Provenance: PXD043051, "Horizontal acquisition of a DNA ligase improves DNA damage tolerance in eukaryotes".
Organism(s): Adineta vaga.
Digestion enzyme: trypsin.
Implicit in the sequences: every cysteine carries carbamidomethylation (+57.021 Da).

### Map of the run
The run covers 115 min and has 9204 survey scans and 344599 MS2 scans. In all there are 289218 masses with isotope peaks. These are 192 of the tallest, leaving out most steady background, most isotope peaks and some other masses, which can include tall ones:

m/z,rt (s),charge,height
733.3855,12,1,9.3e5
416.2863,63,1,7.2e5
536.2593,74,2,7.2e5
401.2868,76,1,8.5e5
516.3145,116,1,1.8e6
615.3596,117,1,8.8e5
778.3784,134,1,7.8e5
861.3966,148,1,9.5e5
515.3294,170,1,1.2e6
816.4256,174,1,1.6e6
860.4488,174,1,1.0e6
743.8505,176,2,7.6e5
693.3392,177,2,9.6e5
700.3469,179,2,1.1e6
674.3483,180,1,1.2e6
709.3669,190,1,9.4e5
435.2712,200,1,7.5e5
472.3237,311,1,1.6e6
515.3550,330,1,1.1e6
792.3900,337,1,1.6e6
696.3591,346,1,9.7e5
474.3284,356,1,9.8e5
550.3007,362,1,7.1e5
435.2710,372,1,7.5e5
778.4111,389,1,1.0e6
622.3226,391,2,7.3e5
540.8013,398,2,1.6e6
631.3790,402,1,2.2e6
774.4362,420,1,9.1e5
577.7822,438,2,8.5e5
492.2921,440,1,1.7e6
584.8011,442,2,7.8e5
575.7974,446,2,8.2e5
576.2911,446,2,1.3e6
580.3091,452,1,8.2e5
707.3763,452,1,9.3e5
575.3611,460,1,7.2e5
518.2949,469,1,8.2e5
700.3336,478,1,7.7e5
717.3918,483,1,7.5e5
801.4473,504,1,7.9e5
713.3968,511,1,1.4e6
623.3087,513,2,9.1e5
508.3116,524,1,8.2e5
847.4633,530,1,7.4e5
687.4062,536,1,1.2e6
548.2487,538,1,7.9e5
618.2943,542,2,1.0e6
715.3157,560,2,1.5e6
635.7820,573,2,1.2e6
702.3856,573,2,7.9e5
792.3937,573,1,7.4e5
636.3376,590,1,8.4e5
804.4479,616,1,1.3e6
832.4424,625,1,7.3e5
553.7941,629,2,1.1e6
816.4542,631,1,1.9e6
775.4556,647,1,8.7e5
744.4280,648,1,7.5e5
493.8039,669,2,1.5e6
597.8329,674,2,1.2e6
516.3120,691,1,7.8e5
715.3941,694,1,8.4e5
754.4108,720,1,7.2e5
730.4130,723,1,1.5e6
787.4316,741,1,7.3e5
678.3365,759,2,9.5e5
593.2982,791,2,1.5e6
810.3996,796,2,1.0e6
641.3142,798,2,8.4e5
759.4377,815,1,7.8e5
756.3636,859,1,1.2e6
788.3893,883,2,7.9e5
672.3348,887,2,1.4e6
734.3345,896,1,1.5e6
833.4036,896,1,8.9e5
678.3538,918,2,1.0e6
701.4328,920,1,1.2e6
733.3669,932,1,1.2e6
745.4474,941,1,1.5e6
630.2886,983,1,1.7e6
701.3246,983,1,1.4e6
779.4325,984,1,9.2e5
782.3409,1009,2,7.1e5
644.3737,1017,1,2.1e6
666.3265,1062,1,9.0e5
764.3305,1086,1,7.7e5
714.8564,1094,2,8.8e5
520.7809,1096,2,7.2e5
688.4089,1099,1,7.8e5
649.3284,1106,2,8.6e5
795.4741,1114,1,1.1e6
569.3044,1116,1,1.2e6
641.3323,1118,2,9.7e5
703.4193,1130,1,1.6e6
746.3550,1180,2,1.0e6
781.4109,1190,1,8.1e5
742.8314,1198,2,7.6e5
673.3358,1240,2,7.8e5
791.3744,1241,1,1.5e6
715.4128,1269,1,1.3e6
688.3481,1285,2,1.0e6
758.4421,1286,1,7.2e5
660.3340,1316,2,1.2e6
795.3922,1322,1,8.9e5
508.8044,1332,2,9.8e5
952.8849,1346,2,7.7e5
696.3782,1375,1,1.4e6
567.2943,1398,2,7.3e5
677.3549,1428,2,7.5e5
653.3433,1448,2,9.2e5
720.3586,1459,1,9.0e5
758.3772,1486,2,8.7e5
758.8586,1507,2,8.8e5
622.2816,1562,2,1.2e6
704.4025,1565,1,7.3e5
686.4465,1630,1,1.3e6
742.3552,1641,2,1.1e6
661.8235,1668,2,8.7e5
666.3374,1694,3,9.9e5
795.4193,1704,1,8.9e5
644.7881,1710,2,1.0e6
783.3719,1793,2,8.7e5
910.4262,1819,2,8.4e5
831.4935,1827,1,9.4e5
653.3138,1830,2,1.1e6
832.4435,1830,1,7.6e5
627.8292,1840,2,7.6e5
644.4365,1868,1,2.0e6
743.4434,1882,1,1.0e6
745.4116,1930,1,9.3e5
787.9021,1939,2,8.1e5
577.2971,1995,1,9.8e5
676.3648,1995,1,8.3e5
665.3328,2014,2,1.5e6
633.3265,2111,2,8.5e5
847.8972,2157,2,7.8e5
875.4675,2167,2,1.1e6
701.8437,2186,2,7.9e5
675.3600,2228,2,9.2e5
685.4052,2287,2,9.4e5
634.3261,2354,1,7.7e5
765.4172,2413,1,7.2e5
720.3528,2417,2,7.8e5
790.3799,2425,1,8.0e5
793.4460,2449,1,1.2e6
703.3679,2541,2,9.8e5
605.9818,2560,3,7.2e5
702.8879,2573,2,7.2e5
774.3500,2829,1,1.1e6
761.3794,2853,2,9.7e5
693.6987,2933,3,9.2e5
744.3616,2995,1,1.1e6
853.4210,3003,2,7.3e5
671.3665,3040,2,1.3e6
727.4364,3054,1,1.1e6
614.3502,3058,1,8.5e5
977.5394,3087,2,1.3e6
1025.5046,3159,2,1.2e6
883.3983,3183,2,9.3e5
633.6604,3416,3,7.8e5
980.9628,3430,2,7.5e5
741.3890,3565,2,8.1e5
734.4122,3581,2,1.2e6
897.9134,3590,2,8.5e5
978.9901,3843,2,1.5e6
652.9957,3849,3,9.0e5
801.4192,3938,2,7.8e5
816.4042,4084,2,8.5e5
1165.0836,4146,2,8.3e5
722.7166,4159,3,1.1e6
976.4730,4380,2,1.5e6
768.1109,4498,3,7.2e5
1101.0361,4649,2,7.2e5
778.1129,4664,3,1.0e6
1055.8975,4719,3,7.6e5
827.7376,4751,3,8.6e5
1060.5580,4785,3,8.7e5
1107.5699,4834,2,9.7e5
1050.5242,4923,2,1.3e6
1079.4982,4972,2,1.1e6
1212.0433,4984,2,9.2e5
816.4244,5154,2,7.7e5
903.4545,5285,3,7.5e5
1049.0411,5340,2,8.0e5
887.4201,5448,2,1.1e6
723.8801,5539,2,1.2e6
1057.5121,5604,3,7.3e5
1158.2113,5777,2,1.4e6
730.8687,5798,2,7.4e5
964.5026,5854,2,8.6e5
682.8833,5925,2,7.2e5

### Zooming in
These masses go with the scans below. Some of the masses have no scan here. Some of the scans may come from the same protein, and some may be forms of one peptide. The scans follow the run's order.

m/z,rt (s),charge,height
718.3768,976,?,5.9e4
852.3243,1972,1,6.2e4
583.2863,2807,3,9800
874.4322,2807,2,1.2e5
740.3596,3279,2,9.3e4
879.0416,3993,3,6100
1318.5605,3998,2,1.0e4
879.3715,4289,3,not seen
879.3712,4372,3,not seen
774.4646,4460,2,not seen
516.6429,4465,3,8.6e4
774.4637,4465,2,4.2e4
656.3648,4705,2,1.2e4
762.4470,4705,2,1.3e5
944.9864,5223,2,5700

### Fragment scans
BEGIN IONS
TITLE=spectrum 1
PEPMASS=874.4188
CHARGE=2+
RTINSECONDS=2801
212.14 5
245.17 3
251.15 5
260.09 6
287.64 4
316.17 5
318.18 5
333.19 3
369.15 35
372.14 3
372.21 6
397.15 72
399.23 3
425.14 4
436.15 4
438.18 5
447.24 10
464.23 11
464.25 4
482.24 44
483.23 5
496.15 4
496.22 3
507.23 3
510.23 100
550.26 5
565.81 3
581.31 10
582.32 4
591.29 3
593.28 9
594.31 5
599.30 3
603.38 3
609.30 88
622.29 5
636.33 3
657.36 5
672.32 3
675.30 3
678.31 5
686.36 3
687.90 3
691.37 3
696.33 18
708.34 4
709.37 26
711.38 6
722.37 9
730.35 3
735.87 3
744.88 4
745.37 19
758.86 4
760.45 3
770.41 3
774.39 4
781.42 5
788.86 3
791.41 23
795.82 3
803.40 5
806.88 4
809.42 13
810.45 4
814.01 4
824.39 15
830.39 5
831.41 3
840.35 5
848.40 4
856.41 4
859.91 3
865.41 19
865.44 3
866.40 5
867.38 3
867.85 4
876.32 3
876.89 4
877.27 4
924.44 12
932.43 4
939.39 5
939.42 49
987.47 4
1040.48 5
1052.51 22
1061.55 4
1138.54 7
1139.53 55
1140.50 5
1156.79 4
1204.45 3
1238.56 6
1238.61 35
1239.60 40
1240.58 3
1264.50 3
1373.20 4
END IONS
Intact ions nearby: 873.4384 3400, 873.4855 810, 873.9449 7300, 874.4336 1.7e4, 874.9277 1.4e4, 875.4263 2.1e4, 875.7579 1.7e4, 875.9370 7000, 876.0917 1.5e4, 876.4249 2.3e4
Fragment assignments:
333.19 → y3
447.24 → y5
709.37 → y7
824.39 → y8
939.42 → y9
1052.51 → y10
1139.53 → y11
1238.61 → y12
744.88 → y14(2+)
260.09 → b3
397.15 → b4
510.23 → b5
609.30 → b6
696.33 → b7
809.42 → b8
924.44 → b9
1138.54 → b11
708.34 → b14(2+)
316.17 → y3-NH3
372.21 → y4-H2O
735.87 → y14-H2O(2+)
591.29 → b6-H2O
678.31 → b7-H2O
791.41 → b8-H2O
369.15 → a4
482.24 → a5
581.31 → a6
781.42 → a8
865.41 → parent-H2O(2+)
251.15 → int HI
1239.60 → y12 iso1
Putative IDs:
- SGDHIVSIDDVYGGTGR [very strong]
Protein: cystathionine gamma-lyase (EDS130_LOCUS13583, A0A814EXE2, Adineta ricciae)

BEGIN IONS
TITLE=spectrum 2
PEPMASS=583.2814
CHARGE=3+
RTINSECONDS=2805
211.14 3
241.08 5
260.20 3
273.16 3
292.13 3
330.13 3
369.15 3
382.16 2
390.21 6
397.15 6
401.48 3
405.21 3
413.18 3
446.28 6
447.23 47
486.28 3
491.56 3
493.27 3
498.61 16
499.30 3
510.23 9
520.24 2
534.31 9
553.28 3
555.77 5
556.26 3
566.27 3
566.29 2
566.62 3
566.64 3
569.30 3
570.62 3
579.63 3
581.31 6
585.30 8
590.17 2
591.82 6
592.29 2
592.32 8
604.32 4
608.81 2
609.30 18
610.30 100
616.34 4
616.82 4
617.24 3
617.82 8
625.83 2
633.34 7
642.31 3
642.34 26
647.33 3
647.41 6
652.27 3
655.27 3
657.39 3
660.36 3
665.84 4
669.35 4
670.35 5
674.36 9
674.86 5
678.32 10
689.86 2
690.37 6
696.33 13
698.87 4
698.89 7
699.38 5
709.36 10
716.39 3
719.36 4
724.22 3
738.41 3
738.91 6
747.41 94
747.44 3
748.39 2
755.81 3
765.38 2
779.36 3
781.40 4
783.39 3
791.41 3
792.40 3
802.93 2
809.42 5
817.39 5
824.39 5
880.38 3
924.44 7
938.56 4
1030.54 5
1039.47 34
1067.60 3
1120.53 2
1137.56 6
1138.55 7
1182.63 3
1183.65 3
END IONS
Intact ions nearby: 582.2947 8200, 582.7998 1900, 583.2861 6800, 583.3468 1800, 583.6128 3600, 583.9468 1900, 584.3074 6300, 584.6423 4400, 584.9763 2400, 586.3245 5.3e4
The same neutral mass as scan 1, at another charge and at about the same time. The peaks in common include that scan's b6, b7, b8, b9, b11, y5, y7 and y8.
Fragment assignments:
390.21 → y4
447.23 → y5
610.30 → y6
709.36 → y7
824.39 → y8
397.15 → b4
510.23 → b5
609.30 → b6
696.33 → b7
809.42 → b8
405.21 → b8(2+)
924.44 → b9
1039.47 → b10
520.24 → b10(2+)
1138.55 → b11
592.29 → y6-H2O
678.32 → b7-H2O
791.41 → b8-H2O
1120.53 → b11-H2O
642.31 → b12-H2O(2+)
369.15 → a4
581.31 → a6
330.13 → int DDV
Putative IDs:
- SGDHIVSIDDVYGGTGR [very strong]
Protein: cystathionine gamma-lyase (EDS130_LOCUS13583, A0A814EXE2, Adineta ricciae)

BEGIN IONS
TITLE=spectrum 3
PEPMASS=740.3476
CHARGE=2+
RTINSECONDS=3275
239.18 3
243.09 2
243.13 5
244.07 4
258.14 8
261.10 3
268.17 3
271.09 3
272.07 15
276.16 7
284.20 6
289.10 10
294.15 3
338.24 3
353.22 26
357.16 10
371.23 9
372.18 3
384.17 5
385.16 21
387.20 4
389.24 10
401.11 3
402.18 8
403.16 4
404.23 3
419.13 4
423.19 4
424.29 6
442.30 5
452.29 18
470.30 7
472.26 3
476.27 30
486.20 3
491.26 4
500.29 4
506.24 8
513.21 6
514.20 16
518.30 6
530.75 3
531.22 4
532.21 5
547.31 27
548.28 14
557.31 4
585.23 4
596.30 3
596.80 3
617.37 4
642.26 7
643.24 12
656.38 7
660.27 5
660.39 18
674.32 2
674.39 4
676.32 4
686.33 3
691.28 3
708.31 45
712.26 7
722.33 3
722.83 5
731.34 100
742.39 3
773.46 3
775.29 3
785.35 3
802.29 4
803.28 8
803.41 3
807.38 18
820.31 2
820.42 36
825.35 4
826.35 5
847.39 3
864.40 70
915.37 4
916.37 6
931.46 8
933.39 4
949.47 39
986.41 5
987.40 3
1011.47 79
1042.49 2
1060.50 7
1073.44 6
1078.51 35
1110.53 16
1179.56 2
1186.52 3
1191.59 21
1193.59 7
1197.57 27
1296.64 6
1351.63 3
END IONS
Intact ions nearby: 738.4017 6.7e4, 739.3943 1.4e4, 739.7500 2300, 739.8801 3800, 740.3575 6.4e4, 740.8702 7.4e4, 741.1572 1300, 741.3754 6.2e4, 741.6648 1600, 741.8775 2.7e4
Fragment assignments:
276.16 → y2
389.24 → y3
476.27 → y4
547.31 → y5
660.39 → y6
820.42 → y7
949.47 → y8
1078.51 → y9
1191.59 → y10
596.30 → y10(2+)
1351.63 → y11
676.32 → y11(2+)
289.10 → b2
402.18 → b3
531.22 → b4
660.27 → b5
933.39 → b7
258.14 → y2-H2O
371.23 → y3-H2O
931.46 → y8-H2O
1060.50 → y9-H2O
530.75 → y9-H2O(2+)
271.09 → b2-H2O
272.07 → b2-NH3
384.17 → b3-H2O
385.16 → b3-NH3
513.21 → b4-H2O
514.20 → b4-NH3
642.26 → b5-H2O
643.24 → b5-NH3
802.29 → b6-H2O
803.28 → b6-NH3
915.37 → b7-H2O
986.41 → b8-H2O
987.40 → b8-NH3
1073.44 → b9-H2O
1186.52 → b10-H2O
261.10 → a2
731.34 → parent-H2O(2+)
243.13 → int LE
372.18 → int LEE
401.11 → int EEC-H2O
403.16 → int CLE
419.13 → int EEC
596.80 → y10(2+) iso1
Putative IDs:
- QCLEECLASLEK [very strong]
Protein: cystathionine gamma-lyase (EDS130_LOCUS13583, A0A814EXE2, Adineta ricciae)
Probable co-eluting peptide: ALVSVFGVCGSQTR, 2+, precursor 740.88. Ions: b3 284.20, y3 404.23, b5 470.30, y4 491.26, y5 548.28, b6 617.37, b7 674.39, y6 708.31, b8 773.46, y7 807.38, y8 864.40, y9 1011.47, y10 1110.53, y11 1197.57, y12 1296.64

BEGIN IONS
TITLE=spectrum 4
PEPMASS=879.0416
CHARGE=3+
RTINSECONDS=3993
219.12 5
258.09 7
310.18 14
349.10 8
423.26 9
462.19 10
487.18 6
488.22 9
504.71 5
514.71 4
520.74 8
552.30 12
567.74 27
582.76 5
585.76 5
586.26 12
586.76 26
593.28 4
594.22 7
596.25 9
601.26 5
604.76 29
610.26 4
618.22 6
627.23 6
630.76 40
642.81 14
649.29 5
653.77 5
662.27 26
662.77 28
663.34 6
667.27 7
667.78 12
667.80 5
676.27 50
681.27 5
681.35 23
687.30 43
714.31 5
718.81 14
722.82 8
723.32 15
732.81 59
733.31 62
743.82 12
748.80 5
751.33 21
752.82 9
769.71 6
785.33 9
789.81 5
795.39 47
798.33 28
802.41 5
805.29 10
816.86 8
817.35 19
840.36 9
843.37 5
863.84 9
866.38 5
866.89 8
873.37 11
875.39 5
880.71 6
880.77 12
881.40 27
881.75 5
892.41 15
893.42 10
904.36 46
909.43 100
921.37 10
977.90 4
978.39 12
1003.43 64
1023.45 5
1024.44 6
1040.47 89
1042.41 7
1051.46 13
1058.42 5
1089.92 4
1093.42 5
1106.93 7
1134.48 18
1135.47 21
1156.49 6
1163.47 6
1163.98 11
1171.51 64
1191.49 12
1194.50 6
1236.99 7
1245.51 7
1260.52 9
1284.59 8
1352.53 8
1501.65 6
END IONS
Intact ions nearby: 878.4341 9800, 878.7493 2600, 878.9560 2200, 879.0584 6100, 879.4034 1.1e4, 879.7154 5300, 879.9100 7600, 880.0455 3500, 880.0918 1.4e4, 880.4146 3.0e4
Fragment assignments:
310.18 → y2
423.26 → y3
552.30 → y4
681.35 → y5
795.39 → y6
909.43 → y7
1040.47 → y8
520.74 → y8(2+)
1171.51 → y9
586.26 → y9(2+)
1284.59 → y10
642.81 → y10(2+)
722.82 → y11(2+)
1501.65 → y12
751.33 → y12(2+)
816.86 → y13(2+)
866.38 → y14(2+)
805.29 → b7
904.36 → b8
1003.43 → b9
1134.48 → b10
567.74 → b10(2+)
1191.49 → b11
596.25 → b11(2+)
676.27 → b12(2+)
732.81 → b13(2+)
798.33 → b14(2+)
863.84 → b15(2+)
977.90 → b17(2+)
1042.41 → b18(2+)
1106.93 → b19(2+)
1163.47 → b20(2+)
663.34 → y5-H2O
892.41 → y7-NH3
1023.45 → y8-NH3
714.31 → y11-NH3(2+)
667.27 → b12-H2O(2+)
789.81 → b14-NH3(2+)
873.37 → parent-NH3(3+)
462.19 → int MGCL
487.18 → int NNEE
733.31 → b13(2+) iso1
866.89 → y14(2+) iso1
1024.44 → y8-NH3 iso1
1135.47 → b10 iso1
1163.98 → b20(2+) iso1
Putative IDs:
- YMNGHSDVVMGCLMMNNEELYK [very strong]
Protein: cystathionine gamma-lyase (EDS130_LOCUS13583, A0A814EXE2, Adineta ricciae)

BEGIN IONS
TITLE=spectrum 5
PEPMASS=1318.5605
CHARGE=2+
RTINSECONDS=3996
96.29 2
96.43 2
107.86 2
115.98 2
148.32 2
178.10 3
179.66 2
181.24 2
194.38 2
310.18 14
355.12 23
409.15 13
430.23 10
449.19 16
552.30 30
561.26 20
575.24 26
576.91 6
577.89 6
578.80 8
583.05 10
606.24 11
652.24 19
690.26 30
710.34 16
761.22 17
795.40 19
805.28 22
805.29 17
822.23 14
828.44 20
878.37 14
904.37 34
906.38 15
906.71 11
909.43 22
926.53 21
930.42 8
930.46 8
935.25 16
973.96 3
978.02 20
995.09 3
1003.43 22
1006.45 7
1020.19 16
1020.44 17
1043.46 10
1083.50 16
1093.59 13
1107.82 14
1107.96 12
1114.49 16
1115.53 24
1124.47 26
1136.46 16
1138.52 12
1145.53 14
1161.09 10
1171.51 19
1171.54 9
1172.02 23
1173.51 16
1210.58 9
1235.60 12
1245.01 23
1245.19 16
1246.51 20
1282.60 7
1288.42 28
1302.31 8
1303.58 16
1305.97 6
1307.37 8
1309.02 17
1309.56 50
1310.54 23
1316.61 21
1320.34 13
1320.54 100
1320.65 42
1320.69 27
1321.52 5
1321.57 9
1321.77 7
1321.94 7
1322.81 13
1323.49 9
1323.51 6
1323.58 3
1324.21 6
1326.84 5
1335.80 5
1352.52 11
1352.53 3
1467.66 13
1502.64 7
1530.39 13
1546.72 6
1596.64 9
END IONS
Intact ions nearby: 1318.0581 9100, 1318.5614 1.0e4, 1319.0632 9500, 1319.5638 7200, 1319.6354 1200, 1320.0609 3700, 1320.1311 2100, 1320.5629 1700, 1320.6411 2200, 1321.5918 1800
Fragment assignments:
310.18 → y2
552.30 → y4
909.43 → y7
1171.51 → y9
409.15 → b3
690.26 → b6
805.29 → b7
904.37 → b8
1003.43 → b9
1245.01 → b21(2+)
1309.56 → parent-NH3(2+)
Putative IDs:
- YMNGHSDVVMGCLMMNNEELYK via the M+1 peak [very strong]
Protein: cystathionine gamma-lyase (EDS130_LOCUS13583, A0A814EXE2, Adineta ricciae)

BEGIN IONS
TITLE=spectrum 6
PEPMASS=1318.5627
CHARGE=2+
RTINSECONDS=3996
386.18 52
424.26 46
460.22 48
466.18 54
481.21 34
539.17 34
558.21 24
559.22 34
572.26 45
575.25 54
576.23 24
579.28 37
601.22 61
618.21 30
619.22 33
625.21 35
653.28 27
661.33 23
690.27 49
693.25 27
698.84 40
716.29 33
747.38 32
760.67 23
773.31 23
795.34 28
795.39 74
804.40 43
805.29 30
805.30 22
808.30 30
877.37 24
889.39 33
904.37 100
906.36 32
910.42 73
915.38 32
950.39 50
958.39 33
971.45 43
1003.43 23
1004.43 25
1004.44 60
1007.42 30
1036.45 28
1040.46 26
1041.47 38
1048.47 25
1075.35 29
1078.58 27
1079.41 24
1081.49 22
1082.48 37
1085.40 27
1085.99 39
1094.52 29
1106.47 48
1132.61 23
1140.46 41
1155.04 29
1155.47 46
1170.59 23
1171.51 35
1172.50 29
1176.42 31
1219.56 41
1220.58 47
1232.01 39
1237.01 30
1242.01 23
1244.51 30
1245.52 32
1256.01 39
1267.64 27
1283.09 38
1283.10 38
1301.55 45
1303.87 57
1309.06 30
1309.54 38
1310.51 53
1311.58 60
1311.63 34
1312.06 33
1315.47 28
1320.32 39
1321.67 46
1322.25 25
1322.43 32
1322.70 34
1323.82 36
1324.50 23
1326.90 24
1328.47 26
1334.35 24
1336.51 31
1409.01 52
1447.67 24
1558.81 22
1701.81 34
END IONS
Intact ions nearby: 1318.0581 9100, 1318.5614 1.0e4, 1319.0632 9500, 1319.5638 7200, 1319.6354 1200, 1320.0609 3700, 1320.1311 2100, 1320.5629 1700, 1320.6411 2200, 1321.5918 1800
Fragment assignments:
795.39 → y6
910.42 → y7
1041.47 → y8
1172.50 → y9
1085.99 → y18(2+)
1171.51 → y20(2+)
1237.01 → y21(2+)
466.18 → b4
690.27 → b6
805.30 → b7
904.37 → b8
1003.43 → b9
1245.52 → b21(2+)
1155.47 → y9-NH3
1309.54 → parent-H2O(2+)
1004.43 → b9 iso1
Putative IDs:
- YMNGHSDVVMGCLMMN(+0.98)NEELYK [weak]
Protein: cystathionine gamma-lyase (EDS130_LOCUS13583, A0A814EXE2, Adineta ricciae), if the peptide is right

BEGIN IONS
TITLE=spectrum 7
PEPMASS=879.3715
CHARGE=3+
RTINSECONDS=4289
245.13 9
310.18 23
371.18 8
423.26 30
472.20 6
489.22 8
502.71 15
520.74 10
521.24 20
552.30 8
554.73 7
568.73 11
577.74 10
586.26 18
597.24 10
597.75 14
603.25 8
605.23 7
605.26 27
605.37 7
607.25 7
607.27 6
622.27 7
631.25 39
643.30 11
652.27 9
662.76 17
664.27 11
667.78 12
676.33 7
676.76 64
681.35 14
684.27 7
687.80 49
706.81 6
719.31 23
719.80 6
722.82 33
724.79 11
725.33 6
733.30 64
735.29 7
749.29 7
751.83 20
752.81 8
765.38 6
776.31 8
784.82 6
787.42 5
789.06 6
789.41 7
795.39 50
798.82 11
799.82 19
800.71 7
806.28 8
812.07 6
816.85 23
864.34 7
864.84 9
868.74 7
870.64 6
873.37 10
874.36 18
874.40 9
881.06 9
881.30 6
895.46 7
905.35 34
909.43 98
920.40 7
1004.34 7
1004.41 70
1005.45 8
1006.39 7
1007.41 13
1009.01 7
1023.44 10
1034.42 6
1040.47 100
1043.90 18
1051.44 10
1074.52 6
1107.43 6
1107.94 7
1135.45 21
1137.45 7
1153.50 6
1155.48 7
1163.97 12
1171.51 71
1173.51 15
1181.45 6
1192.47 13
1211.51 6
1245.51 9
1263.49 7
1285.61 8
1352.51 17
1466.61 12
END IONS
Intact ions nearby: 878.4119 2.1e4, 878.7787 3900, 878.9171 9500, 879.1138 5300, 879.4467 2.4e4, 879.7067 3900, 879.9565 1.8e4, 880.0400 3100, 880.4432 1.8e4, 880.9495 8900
Compared with scan 4, this peptide measures about 0.99 Da heavier. Shared peaks include scan 4's y6, y7, y8, y8(2+), y9, y9(2+), y11(2+) and y13(2+). Moved by the same mass: scan 4's b7 to 806.28, b8 to 905.35, b9 to 1004.41, b10 to 1135.45, b11 to 1192.47.
Fragment assignments:
310.18 → y2
423.26 → y3
552.30 → y4
681.35 → y5
795.39 → y6
909.43 → y7
1040.47 → y8
520.74 → y8(2+)
1171.51 → y9
586.26 → y9(2+)
722.82 → y11(2+)
816.85 → y13(2+)
806.28 → b7
905.35 → b8
1004.41 → b9
502.71 → b9(2+)
1135.45 → b10
1192.47 → b11
1352.51 → b12
676.76 → b12(2+)
733.30 → b13(2+)
798.82 → b14(2+)
864.34 → b15(2+)
1107.43 → b19(2+)
1163.97 → b20(2+)
1245.51 → b21(2+)
1023.44 → y8-NH3
1153.50 → y9-H2O
577.74 → y9-NH3(2+)
724.79 → b13-NH3(2+)
873.37 → parent-H2O(3+)
245.13 → int LM
864.84 → b15(2+) iso1
Putative IDs:
- YMN(+0.98)GHSDVVMGCLMMNNEELYK [strong]
Protein: cystathionine gamma-lyase (EDS130_LOCUS13583, A0A814EXE2, Adineta ricciae)

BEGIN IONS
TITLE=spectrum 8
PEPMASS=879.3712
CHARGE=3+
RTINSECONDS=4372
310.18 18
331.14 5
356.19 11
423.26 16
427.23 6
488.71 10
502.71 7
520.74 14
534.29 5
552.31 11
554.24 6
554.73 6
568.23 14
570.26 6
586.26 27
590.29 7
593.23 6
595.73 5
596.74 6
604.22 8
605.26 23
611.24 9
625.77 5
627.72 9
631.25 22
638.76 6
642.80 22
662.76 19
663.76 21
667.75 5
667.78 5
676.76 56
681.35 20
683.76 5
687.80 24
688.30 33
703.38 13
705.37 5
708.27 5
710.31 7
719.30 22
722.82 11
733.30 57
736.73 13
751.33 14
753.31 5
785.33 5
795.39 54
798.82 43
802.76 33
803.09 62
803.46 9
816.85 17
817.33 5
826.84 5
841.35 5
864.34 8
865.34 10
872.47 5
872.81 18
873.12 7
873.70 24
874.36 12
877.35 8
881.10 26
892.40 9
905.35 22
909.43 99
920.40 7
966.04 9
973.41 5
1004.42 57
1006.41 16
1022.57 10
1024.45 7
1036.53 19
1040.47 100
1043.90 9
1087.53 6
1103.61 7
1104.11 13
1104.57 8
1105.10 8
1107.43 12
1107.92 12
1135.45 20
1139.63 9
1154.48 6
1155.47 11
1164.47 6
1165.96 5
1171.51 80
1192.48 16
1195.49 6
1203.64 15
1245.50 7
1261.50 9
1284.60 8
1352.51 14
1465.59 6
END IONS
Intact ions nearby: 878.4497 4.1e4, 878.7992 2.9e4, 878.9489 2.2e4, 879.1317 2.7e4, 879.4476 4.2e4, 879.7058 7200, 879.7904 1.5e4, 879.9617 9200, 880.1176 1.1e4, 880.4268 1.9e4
The same precursor as scan 7. Recurring here: that scan's y6, y7, y8, y8(2+), y9, y9(2+), y11(2+) and y13(2+).
Fragment assignments:
310.18 → y2
423.26 → y3
552.31 → y4
681.35 → y5
795.39 → y6
909.43 → y7
1040.47 → y8
520.74 → y8(2+)
1171.51 → y9
586.26 → y9(2+)
1284.60 → y10
642.80 → y10(2+)
722.82 → y11(2+)
751.33 → y12(2+)
816.85 → y13(2+)
604.22 → b5
905.35 → b8
1004.42 → b9
502.71 → b9(2+)
1135.45 → b10
568.23 → b10(2+)
1192.48 → b11
596.74 → b11(2+)
1352.51 → b12
676.76 → b12(2+)
1465.59 → b13
733.30 → b13(2+)
798.82 → b14(2+)
864.34 → b15(2+)
1107.43 → b19(2+)
1245.50 → b21(2+)
534.29 → y4-H2O
892.40 → y7-NH3
1154.48 → y9-NH3
667.75 → b12-H2O(2+)
1155.47 → b20-NH3(2+)
877.35 → a8
873.70 → parent-NH3(3+)
331.14 → int GCL
Putative IDs:
- YMN(+0.98)GHSDVVMGCLMMNNEELYK [strong]
Protein: cystathionine gamma-lyase (EDS130_LOCUS13583, A0A814EXE2, Adineta ricciae)

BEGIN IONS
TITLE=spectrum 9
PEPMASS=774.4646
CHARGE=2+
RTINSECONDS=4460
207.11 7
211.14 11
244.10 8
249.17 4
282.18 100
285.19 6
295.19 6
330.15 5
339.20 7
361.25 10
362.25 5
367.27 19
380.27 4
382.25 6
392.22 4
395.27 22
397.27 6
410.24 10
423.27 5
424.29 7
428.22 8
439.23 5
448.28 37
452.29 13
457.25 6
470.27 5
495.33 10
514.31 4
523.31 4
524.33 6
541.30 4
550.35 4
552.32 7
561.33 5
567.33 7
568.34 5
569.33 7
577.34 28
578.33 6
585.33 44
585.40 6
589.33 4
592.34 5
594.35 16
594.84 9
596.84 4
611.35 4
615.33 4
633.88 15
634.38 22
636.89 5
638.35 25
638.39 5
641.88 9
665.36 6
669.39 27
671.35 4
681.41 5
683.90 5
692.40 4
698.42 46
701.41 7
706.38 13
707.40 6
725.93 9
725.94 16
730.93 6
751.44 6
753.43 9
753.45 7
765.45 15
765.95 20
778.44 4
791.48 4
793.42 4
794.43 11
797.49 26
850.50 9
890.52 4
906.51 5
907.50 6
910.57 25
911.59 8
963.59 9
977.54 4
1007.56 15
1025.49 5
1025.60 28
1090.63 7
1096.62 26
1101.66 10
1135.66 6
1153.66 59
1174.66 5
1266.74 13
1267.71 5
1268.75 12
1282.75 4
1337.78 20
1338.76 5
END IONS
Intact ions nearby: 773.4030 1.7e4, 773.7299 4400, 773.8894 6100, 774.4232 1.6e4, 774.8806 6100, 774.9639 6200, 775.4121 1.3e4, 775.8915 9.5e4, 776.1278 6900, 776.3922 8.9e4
Fragment assignments:
448.28 → y4
585.33 → y5
698.42 → y6
797.49 → y7
910.57 → y8
1025.60 → y9
1096.62 → y10
1153.66 → y11
577.34 → y11(2+)
1266.74 → y12
633.88 → y12(2+)
1337.78 → y13
669.39 → y13(2+)
725.94 → y14(2+)
282.18 → b3
395.27 → b4
452.29 → b5
638.35 → b7
751.44 → b8
850.50 → b9
963.59 → b10
594.35 → b12(2+)
701.41 → b14(2+)
567.33 → y5-H2O
1135.66 → y11-H2O
1282.75 → b13-H2O
641.88 → b13-H2O(2+)
692.40 → b14-H2O(2+)
367.27 → a4
424.29 → a5
765.45 → parent-H2O(2+)
765.95 → parent-NH3(2+)
244.10 → int GAD
439.23 → int HSLT
634.38 → y12(2+) iso1
Putative IDs:
- PLALGADLVLHSLTK [very strong]
Protein: cystathionine gamma-lyase (EDS130_LOCUS13583, A0A814EXE2, Adineta ricciae)

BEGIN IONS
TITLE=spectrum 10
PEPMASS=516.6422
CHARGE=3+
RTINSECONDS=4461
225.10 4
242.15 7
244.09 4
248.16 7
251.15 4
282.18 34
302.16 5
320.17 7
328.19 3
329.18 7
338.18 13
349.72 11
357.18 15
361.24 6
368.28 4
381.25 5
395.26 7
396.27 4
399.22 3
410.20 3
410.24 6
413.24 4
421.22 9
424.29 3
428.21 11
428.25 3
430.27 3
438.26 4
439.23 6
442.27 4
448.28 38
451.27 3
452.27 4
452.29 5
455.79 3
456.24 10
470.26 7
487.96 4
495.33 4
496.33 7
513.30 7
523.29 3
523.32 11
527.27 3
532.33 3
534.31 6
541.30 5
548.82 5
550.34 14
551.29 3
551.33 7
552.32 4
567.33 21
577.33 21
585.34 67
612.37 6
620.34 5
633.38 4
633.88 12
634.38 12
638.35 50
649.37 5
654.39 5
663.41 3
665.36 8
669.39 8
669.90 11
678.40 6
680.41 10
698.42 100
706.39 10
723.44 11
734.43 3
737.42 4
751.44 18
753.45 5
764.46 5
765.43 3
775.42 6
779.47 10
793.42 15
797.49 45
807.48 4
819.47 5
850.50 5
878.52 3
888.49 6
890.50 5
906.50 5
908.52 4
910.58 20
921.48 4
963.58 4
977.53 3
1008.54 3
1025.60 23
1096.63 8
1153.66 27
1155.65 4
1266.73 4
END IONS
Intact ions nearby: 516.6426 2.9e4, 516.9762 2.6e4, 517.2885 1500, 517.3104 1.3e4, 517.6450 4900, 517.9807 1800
Same neutral mass as scan 9, in a different charge state and at about the same time. Shared peaks include that scan's y8, y9, y10, y11, y11(2+), y12, y12(2+) and y13(2+).
Fragment assignments:
248.16 → y2
361.24 → y3
448.28 → y4
585.34 → y5
698.42 → y6
349.72 → y6(2+)
797.49 → y7
910.58 → y8
455.79 → y8(2+)
1025.60 → y9
513.30 → y9(2+)
1096.63 → y10
548.82 → y10(2+)
1153.66 → y11
577.33 → y11(2+)
1266.73 → y12
633.88 → y12(2+)
669.39 → y13(2+)
282.18 → b3
395.26 → b4
452.29 → b5
523.32 → b6
638.35 → b7
751.44 → b8
850.50 → b9
963.58 → b10
430.27 → y4-H2O
567.33 → y5-H2O
680.41 → y6-H2O
779.47 → y7-H2O
620.34 → b7-H2O
424.29 → a5
723.44 → a8
242.15 → int ALG
244.09 → int GAD
251.15 → int LH
320.17 → int LHS-H2O
328.19 → int DLV
338.18 → int LHS
357.18 → int LGAD
399.22 → int ADLV
439.23 → int HSLT
634.38 → y12(2+) iso1
669.90 → y13(2+) iso1
Putative IDs:
- PLALGADLVLHSLTK [very strong]
Protein: cystathionine gamma-lyase (EDS130_LOCUS13583, A0A814EXE2, Adineta ricciae)

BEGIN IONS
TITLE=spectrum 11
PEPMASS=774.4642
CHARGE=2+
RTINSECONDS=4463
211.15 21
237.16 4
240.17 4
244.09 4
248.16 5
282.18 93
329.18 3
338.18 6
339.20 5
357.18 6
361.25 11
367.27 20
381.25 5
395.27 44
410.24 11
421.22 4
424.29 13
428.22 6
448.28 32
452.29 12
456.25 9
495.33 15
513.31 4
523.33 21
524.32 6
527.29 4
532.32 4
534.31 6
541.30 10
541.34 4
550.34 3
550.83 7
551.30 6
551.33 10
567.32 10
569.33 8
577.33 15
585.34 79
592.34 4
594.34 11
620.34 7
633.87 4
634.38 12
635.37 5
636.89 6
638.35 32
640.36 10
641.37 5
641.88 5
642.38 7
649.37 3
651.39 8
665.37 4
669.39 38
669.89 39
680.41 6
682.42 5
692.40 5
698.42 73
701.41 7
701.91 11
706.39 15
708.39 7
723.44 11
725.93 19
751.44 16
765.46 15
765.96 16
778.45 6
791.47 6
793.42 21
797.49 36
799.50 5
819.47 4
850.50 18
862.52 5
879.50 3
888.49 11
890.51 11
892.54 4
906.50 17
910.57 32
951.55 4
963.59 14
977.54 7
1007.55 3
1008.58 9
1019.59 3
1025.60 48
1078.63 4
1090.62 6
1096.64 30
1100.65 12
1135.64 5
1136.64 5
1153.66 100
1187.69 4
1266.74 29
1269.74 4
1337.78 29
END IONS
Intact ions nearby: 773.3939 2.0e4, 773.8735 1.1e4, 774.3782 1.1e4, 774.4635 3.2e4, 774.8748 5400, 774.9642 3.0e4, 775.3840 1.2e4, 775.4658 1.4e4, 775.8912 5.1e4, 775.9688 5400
Same precursor as scan 9 and at about the same time. The peaks in common include that scan's y10, y11, y11(2+), y12, y12(2+), y13, y13(2+) and y14(2+).
Fragment assignments:
248.16 → y2
361.25 → y3
448.28 → y4
585.34 → y5
698.42 → y6
797.49 → y7
910.57 → y8
1025.60 → y9
513.31 → y9(2+)
1096.64 → y10
1153.66 → y11
577.33 → y11(2+)
1266.74 → y12
633.87 → y12(2+)
1337.78 → y13
669.39 → y13(2+)
725.93 → y14(2+)
211.15 → b2
282.18 → b3
395.27 → b4
452.29 → b5
523.33 → b6
638.35 → b7
751.44 → b8
850.50 → b9
963.59 → b10
1100.65 → b11
550.83 → b11(2+)
1187.69 → b12
594.34 → b12(2+)
701.41 → b14(2+)
567.32 → y5-H2O
680.41 → y6-H2O
1008.58 → y9-NH3
1078.63 → y10-H2O
1135.64 → y11-H2O
1136.64 → y11-NH3
620.34 → b7-H2O
641.88 → b13-H2O(2+)
692.40 → b14-H2O(2+)
367.27 → a4
424.29 → a5
495.33 → a6
723.44 → a8
765.46 → parent-H2O(2+)
338.18 → int LHS
357.18 → int LGAD
669.89 → y13(2+) iso1
701.91 → b14(2+) iso1
765.96 → parent-H2O(2+) iso1
Putative IDs:
- PLALGADLVLHSLTK [very strong]
Protein: cystathionine gamma-lyase (EDS130_LOCUS13583, A0A814EXE2, Adineta ricciae)

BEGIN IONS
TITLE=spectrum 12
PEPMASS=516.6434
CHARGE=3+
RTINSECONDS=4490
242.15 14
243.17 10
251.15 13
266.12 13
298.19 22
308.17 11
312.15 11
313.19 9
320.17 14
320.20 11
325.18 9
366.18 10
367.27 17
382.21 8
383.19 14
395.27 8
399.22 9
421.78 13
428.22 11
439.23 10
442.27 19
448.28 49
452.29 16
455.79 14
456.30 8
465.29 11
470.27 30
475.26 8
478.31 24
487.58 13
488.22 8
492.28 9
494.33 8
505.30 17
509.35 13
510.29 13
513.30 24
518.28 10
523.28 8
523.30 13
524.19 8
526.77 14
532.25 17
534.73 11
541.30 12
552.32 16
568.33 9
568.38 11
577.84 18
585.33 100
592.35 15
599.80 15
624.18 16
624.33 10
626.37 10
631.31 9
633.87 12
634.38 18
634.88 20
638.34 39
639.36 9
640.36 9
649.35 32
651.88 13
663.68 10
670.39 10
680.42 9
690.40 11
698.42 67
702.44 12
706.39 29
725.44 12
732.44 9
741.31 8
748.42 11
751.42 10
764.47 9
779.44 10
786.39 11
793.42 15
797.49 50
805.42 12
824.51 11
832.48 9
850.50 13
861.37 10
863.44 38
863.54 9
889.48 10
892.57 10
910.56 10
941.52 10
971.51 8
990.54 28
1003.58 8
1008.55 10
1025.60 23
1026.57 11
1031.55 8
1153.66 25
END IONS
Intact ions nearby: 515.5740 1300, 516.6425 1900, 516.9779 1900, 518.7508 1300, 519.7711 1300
The same precursor as scan 10 and at about the same time. Shared peaks include that scan's y6, y7, y8, y8(2+), y9, y9(2+), y11 and y12(2+).
Fragment assignments:
448.28 → y4
585.33 → y5
698.42 → y6
797.49 → y7
910.56 → y8
455.79 → y8(2+)
1025.60 → y9
513.30 → y9(2+)
1153.66 → y11
633.87 → y12(2+)
395.27 → b4
452.29 → b5
638.34 → b7
850.50 → b9
680.42 → y6-H2O
892.57 → y8-H2O
1008.55 → y9-NH3
568.33 → y11-H2O(2+)
832.48 → b9-H2O
367.27 → a4
242.15 → int ALG
313.19 → int ALGA
399.22 → int ADLV
439.23 → int HSLT
Putative IDs:
- PLALGADLVLHSLTK [very strong]
Protein: cystathionine gamma-lyase (EDS130_LOCUS13583, A0A814EXE2, Adineta ricciae)

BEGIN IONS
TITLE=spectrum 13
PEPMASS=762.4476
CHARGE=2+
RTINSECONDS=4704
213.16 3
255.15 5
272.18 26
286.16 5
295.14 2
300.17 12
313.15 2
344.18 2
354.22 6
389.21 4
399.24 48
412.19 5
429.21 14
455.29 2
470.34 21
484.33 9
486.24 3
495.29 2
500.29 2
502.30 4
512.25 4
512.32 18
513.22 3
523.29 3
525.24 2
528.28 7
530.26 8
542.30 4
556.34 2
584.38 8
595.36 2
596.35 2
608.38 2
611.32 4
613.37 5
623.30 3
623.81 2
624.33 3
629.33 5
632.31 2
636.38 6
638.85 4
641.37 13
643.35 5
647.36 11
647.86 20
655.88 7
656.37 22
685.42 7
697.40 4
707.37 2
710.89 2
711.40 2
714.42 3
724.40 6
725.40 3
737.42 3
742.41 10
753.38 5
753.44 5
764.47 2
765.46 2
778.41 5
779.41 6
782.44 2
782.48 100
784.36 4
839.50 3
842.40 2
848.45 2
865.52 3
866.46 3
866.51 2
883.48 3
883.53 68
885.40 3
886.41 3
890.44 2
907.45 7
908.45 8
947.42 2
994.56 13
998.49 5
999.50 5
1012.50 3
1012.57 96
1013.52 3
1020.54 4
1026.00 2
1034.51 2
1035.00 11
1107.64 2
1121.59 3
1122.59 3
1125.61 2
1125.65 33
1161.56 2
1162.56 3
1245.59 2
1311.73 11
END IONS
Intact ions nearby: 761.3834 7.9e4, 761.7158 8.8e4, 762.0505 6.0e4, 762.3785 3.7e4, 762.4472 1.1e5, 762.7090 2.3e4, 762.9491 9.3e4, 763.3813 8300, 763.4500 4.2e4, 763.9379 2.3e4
Fragment assignments:
470.34 → y4
584.38 → y5
685.42 → y6
782.48 → y7
883.53 → y8
1012.57 → y9
1125.65 → y10
1311.73 → y11
656.37 → y11(2+)
213.16 → b2
399.24 → b3
512.32 → b4
641.37 → b5
742.41 → b6
764.47 → y7-H2O
765.46 → y7-NH3
865.52 → y8-H2O
994.56 → y9-H2O
1107.64 → y10-H2O
647.36 → y11-H2O(2+)
647.86 → y11-NH3(2+)
697.40 → y12-NH3(2+)
724.40 → b6-H2O
484.33 → a4
613.37 → a5
714.42 → a6
753.44 → parent-H2O(2+)
272.18 → int WI-CO
286.16 → int VW
295.14 → int PTN-H2O
300.17 → int WI
313.15 → int PTN
344.18 → int IET
429.21 → int WIE
523.29 → int PTNPL
528.28 → int VWIE
530.26 → int WIET
636.38 → int PTNPLL
Putative IDs:
- LVWIETPTNPLLK [very strong]
Protein: cystathionine gamma-lyase (EDS130_LOCUS13583, A0A814EXE2, Adineta ricciae)

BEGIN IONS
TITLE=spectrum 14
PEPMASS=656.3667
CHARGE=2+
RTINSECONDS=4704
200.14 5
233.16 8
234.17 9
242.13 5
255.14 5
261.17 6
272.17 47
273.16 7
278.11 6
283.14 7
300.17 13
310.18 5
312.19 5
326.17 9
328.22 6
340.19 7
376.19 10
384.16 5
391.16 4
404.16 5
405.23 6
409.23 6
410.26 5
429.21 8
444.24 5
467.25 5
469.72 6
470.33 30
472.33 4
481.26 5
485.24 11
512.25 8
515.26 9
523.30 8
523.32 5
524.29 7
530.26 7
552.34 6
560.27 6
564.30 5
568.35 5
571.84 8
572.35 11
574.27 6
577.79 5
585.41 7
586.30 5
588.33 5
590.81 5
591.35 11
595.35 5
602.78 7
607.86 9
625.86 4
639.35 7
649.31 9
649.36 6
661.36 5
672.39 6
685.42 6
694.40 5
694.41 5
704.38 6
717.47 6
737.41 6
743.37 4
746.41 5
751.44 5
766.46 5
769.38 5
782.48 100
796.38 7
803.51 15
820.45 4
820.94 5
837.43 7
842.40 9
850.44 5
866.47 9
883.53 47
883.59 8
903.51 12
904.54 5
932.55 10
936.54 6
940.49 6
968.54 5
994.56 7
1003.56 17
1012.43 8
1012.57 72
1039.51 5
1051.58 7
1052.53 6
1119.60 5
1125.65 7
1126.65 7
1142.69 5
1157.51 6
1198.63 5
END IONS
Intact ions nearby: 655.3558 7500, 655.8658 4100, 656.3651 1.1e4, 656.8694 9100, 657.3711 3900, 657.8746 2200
Compared with scan 13, the neutral mass is about 212.16 Da lighter. The two peak together, so the shorter may have broken off the longer in the ion source. The peaks in common include that scan's y4, y6, y7, y8, y9 and y10. Moved by the same mass: that scan's b5 to 429.21 (b3 here), b6 to 530.26 (b4 here).
Fragment assignments:
470.33 → y4
685.42 → y6
782.48 → y7
883.53 → y8
1012.57 → y9
1125.65 → y10
300.17 → b2
429.21 → b3
530.26 → b4
842.40 → b7
994.56 → y9-H2O
512.25 → b4-H2O
272.17 → a2
1126.65 → y10 iso1
Putative IDs:
- WIETPTNPLLK [very strong]
Protein: cystathionine gamma-lyase (EDS130_LOCUS13583, A0A814EXE2, Adineta ricciae)

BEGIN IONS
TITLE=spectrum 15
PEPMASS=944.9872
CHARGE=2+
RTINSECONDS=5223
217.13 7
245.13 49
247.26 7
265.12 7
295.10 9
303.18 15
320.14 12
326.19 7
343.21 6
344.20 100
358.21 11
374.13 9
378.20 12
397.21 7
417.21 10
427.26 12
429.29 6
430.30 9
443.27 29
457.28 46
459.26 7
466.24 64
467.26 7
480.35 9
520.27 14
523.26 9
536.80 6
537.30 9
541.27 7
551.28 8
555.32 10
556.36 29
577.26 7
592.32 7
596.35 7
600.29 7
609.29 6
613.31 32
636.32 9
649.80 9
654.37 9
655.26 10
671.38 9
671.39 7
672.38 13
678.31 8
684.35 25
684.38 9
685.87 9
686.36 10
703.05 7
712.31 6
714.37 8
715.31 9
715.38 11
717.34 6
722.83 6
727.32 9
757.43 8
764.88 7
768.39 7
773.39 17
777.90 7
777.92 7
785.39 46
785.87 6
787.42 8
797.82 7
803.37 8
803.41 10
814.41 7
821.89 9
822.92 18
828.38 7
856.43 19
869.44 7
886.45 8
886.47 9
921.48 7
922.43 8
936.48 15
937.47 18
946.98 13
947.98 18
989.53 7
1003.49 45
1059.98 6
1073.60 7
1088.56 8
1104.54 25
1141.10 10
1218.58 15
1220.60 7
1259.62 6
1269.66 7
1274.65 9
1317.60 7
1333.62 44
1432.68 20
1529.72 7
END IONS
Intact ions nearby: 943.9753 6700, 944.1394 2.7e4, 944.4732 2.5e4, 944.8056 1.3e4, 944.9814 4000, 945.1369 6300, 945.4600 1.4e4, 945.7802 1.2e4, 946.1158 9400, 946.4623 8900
Fragment assignments:
303.18 → y2
613.31 → y4
684.35 → y5
785.39 → y6
856.43 → y7
1003.49 → y8
1104.54 → y9
1218.58 → y10
1333.62 → y11
1432.68 → y12
773.39 → y13(2+)
822.92 → y14(2+)
245.13 → b2
344.20 → b3
457.28 → b4
556.36 → b5
671.38 → b6
886.47 → b8
764.88 → y13-NH3(2+)
814.41 → y14-NH3(2+)
326.19 → b3-H2O
768.39 → b7-NH3
869.44 → b8-NH3
1259.62 → b12-NH3
429.29 → a4
936.48 → parent-NH3(2+)
427.26 → int VLVD
443.27 → int MVLV
Putative IDs:
- IMVLVDNTFATAYFQR [very strong]
Protein: cystathionine gamma-lyase (EDS130_LOCUS13583, A0A814EXE2, Adineta ricciae)

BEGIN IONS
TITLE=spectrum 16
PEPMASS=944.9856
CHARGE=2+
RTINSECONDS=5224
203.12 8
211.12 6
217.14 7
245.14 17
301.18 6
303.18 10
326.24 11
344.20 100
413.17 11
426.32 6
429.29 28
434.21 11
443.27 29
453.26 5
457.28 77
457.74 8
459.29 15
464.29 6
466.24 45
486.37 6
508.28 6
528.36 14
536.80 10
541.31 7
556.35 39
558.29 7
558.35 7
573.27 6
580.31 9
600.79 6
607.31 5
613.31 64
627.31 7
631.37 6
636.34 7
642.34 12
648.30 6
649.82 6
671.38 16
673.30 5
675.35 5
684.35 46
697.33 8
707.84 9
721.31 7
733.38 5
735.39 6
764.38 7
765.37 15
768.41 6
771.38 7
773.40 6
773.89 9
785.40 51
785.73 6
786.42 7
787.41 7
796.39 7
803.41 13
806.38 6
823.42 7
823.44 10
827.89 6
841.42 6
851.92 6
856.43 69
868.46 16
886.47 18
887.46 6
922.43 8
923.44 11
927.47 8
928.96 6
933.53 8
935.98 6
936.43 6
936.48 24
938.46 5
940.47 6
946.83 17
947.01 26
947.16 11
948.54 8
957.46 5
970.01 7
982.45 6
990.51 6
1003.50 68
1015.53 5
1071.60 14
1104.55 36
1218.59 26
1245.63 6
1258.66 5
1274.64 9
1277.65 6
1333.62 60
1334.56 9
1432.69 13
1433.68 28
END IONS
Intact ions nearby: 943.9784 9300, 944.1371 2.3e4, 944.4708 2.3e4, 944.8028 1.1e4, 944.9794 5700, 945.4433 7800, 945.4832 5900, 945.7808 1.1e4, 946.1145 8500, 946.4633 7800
The same precursor as scan 15 and at about the same time. Recurring here: that scan's y6, y7, y8, y9, y10, y11, y12 and y13(2+).
Fragment assignments:
303.18 → y2
613.31 → y4
684.35 → y5
785.40 → y6
856.43 → y7
1003.50 → y8
1104.55 → y9
1218.59 → y10
1333.62 → y11
1432.69 → y12
773.40 → y13(2+)
245.14 → b2
344.20 → b3
457.28 → b4
556.35 → b5
671.38 → b6
886.47 → b8
600.79 → y10-H2O(2+)
707.84 → y12-H2O(2+)
764.38 → y13-H2O(2+)
768.41 → b7-NH3
868.46 → b8-H2O
1015.53 → b9-H2O
1258.66 → b12-H2O
217.14 → a2
429.29 → a4
528.36 → a5
935.98 → parent-H2O(2+)
936.48 → parent-NH3(2+)
434.21 → int NTFA
443.27 → int MVLV
Putative IDs:
- IMVLVDNTFATAYFQR [very strong]
Protein: cystathionine gamma-lyase (EDS130_LOCUS13583, A0A814EXE2, Adineta ricciae)

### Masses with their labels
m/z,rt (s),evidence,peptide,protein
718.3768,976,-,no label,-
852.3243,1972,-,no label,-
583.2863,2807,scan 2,SGDHIVSIDDVYGGTGR,cystathionine gamma-lyase (A0A814EXE2)
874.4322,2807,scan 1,SGDHIVSIDDVYGGTGR,cystathionine gamma-lyase (A0A814EXE2)
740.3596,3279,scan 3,QCLEECLASLEK,cystathionine gamma-lyase (A0A814EXE2)
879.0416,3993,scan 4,YMNGHSDVVMGCLMMNNEELYK,cystathionine gamma-lyase (A0A814EXE2)
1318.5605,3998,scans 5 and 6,YMNGHSDVVMGCLMMNNEELYK via the M+1 peak,cystathionine gamma-lyase (A0A814EXE2)
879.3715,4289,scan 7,YMN(+0.98)GHSDVVMGCLMMNNEELYK,cystathionine gamma-lyase (A0A814EXE2)
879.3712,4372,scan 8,YMN(+0.98)GHSDVVMGCLMMNNEELYK,cystathionine gamma-lyase (A0A814EXE2)
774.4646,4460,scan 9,PLALGADLVLHSLTK,cystathionine gamma-lyase (A0A814EXE2)
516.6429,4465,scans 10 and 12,PLALGADLVLHSLTK,cystathionine gamma-lyase (A0A814EXE2)
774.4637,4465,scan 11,PLALGADLVLHSLTK,cystathionine gamma-lyase (A0A814EXE2)
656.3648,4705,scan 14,WIETPTNPLLK,cystathionine gamma-lyase (A0A814EXE2)
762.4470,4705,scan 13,LVWIETPTNPLLK,cystathionine gamma-lyase (A0A814EXE2)
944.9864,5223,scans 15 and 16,IMVLVDNTFATAYFQR,cystathionine gamma-lyase (A0A814EXE2)

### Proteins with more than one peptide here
- Scans 1, 2, 3, 4, 5, 7, 8, 9, 10, 11, 12, 13, 14, 15 and 16: 7 peptides of cystathionine gamma-lyase (EDS130_LOCUS13583, A0A814EXE2, Adineta ricciae). These scans cover residues 81-92, 115-131, 166-178 and 196-248 of its 418 residues. Scan 6 may belong here too.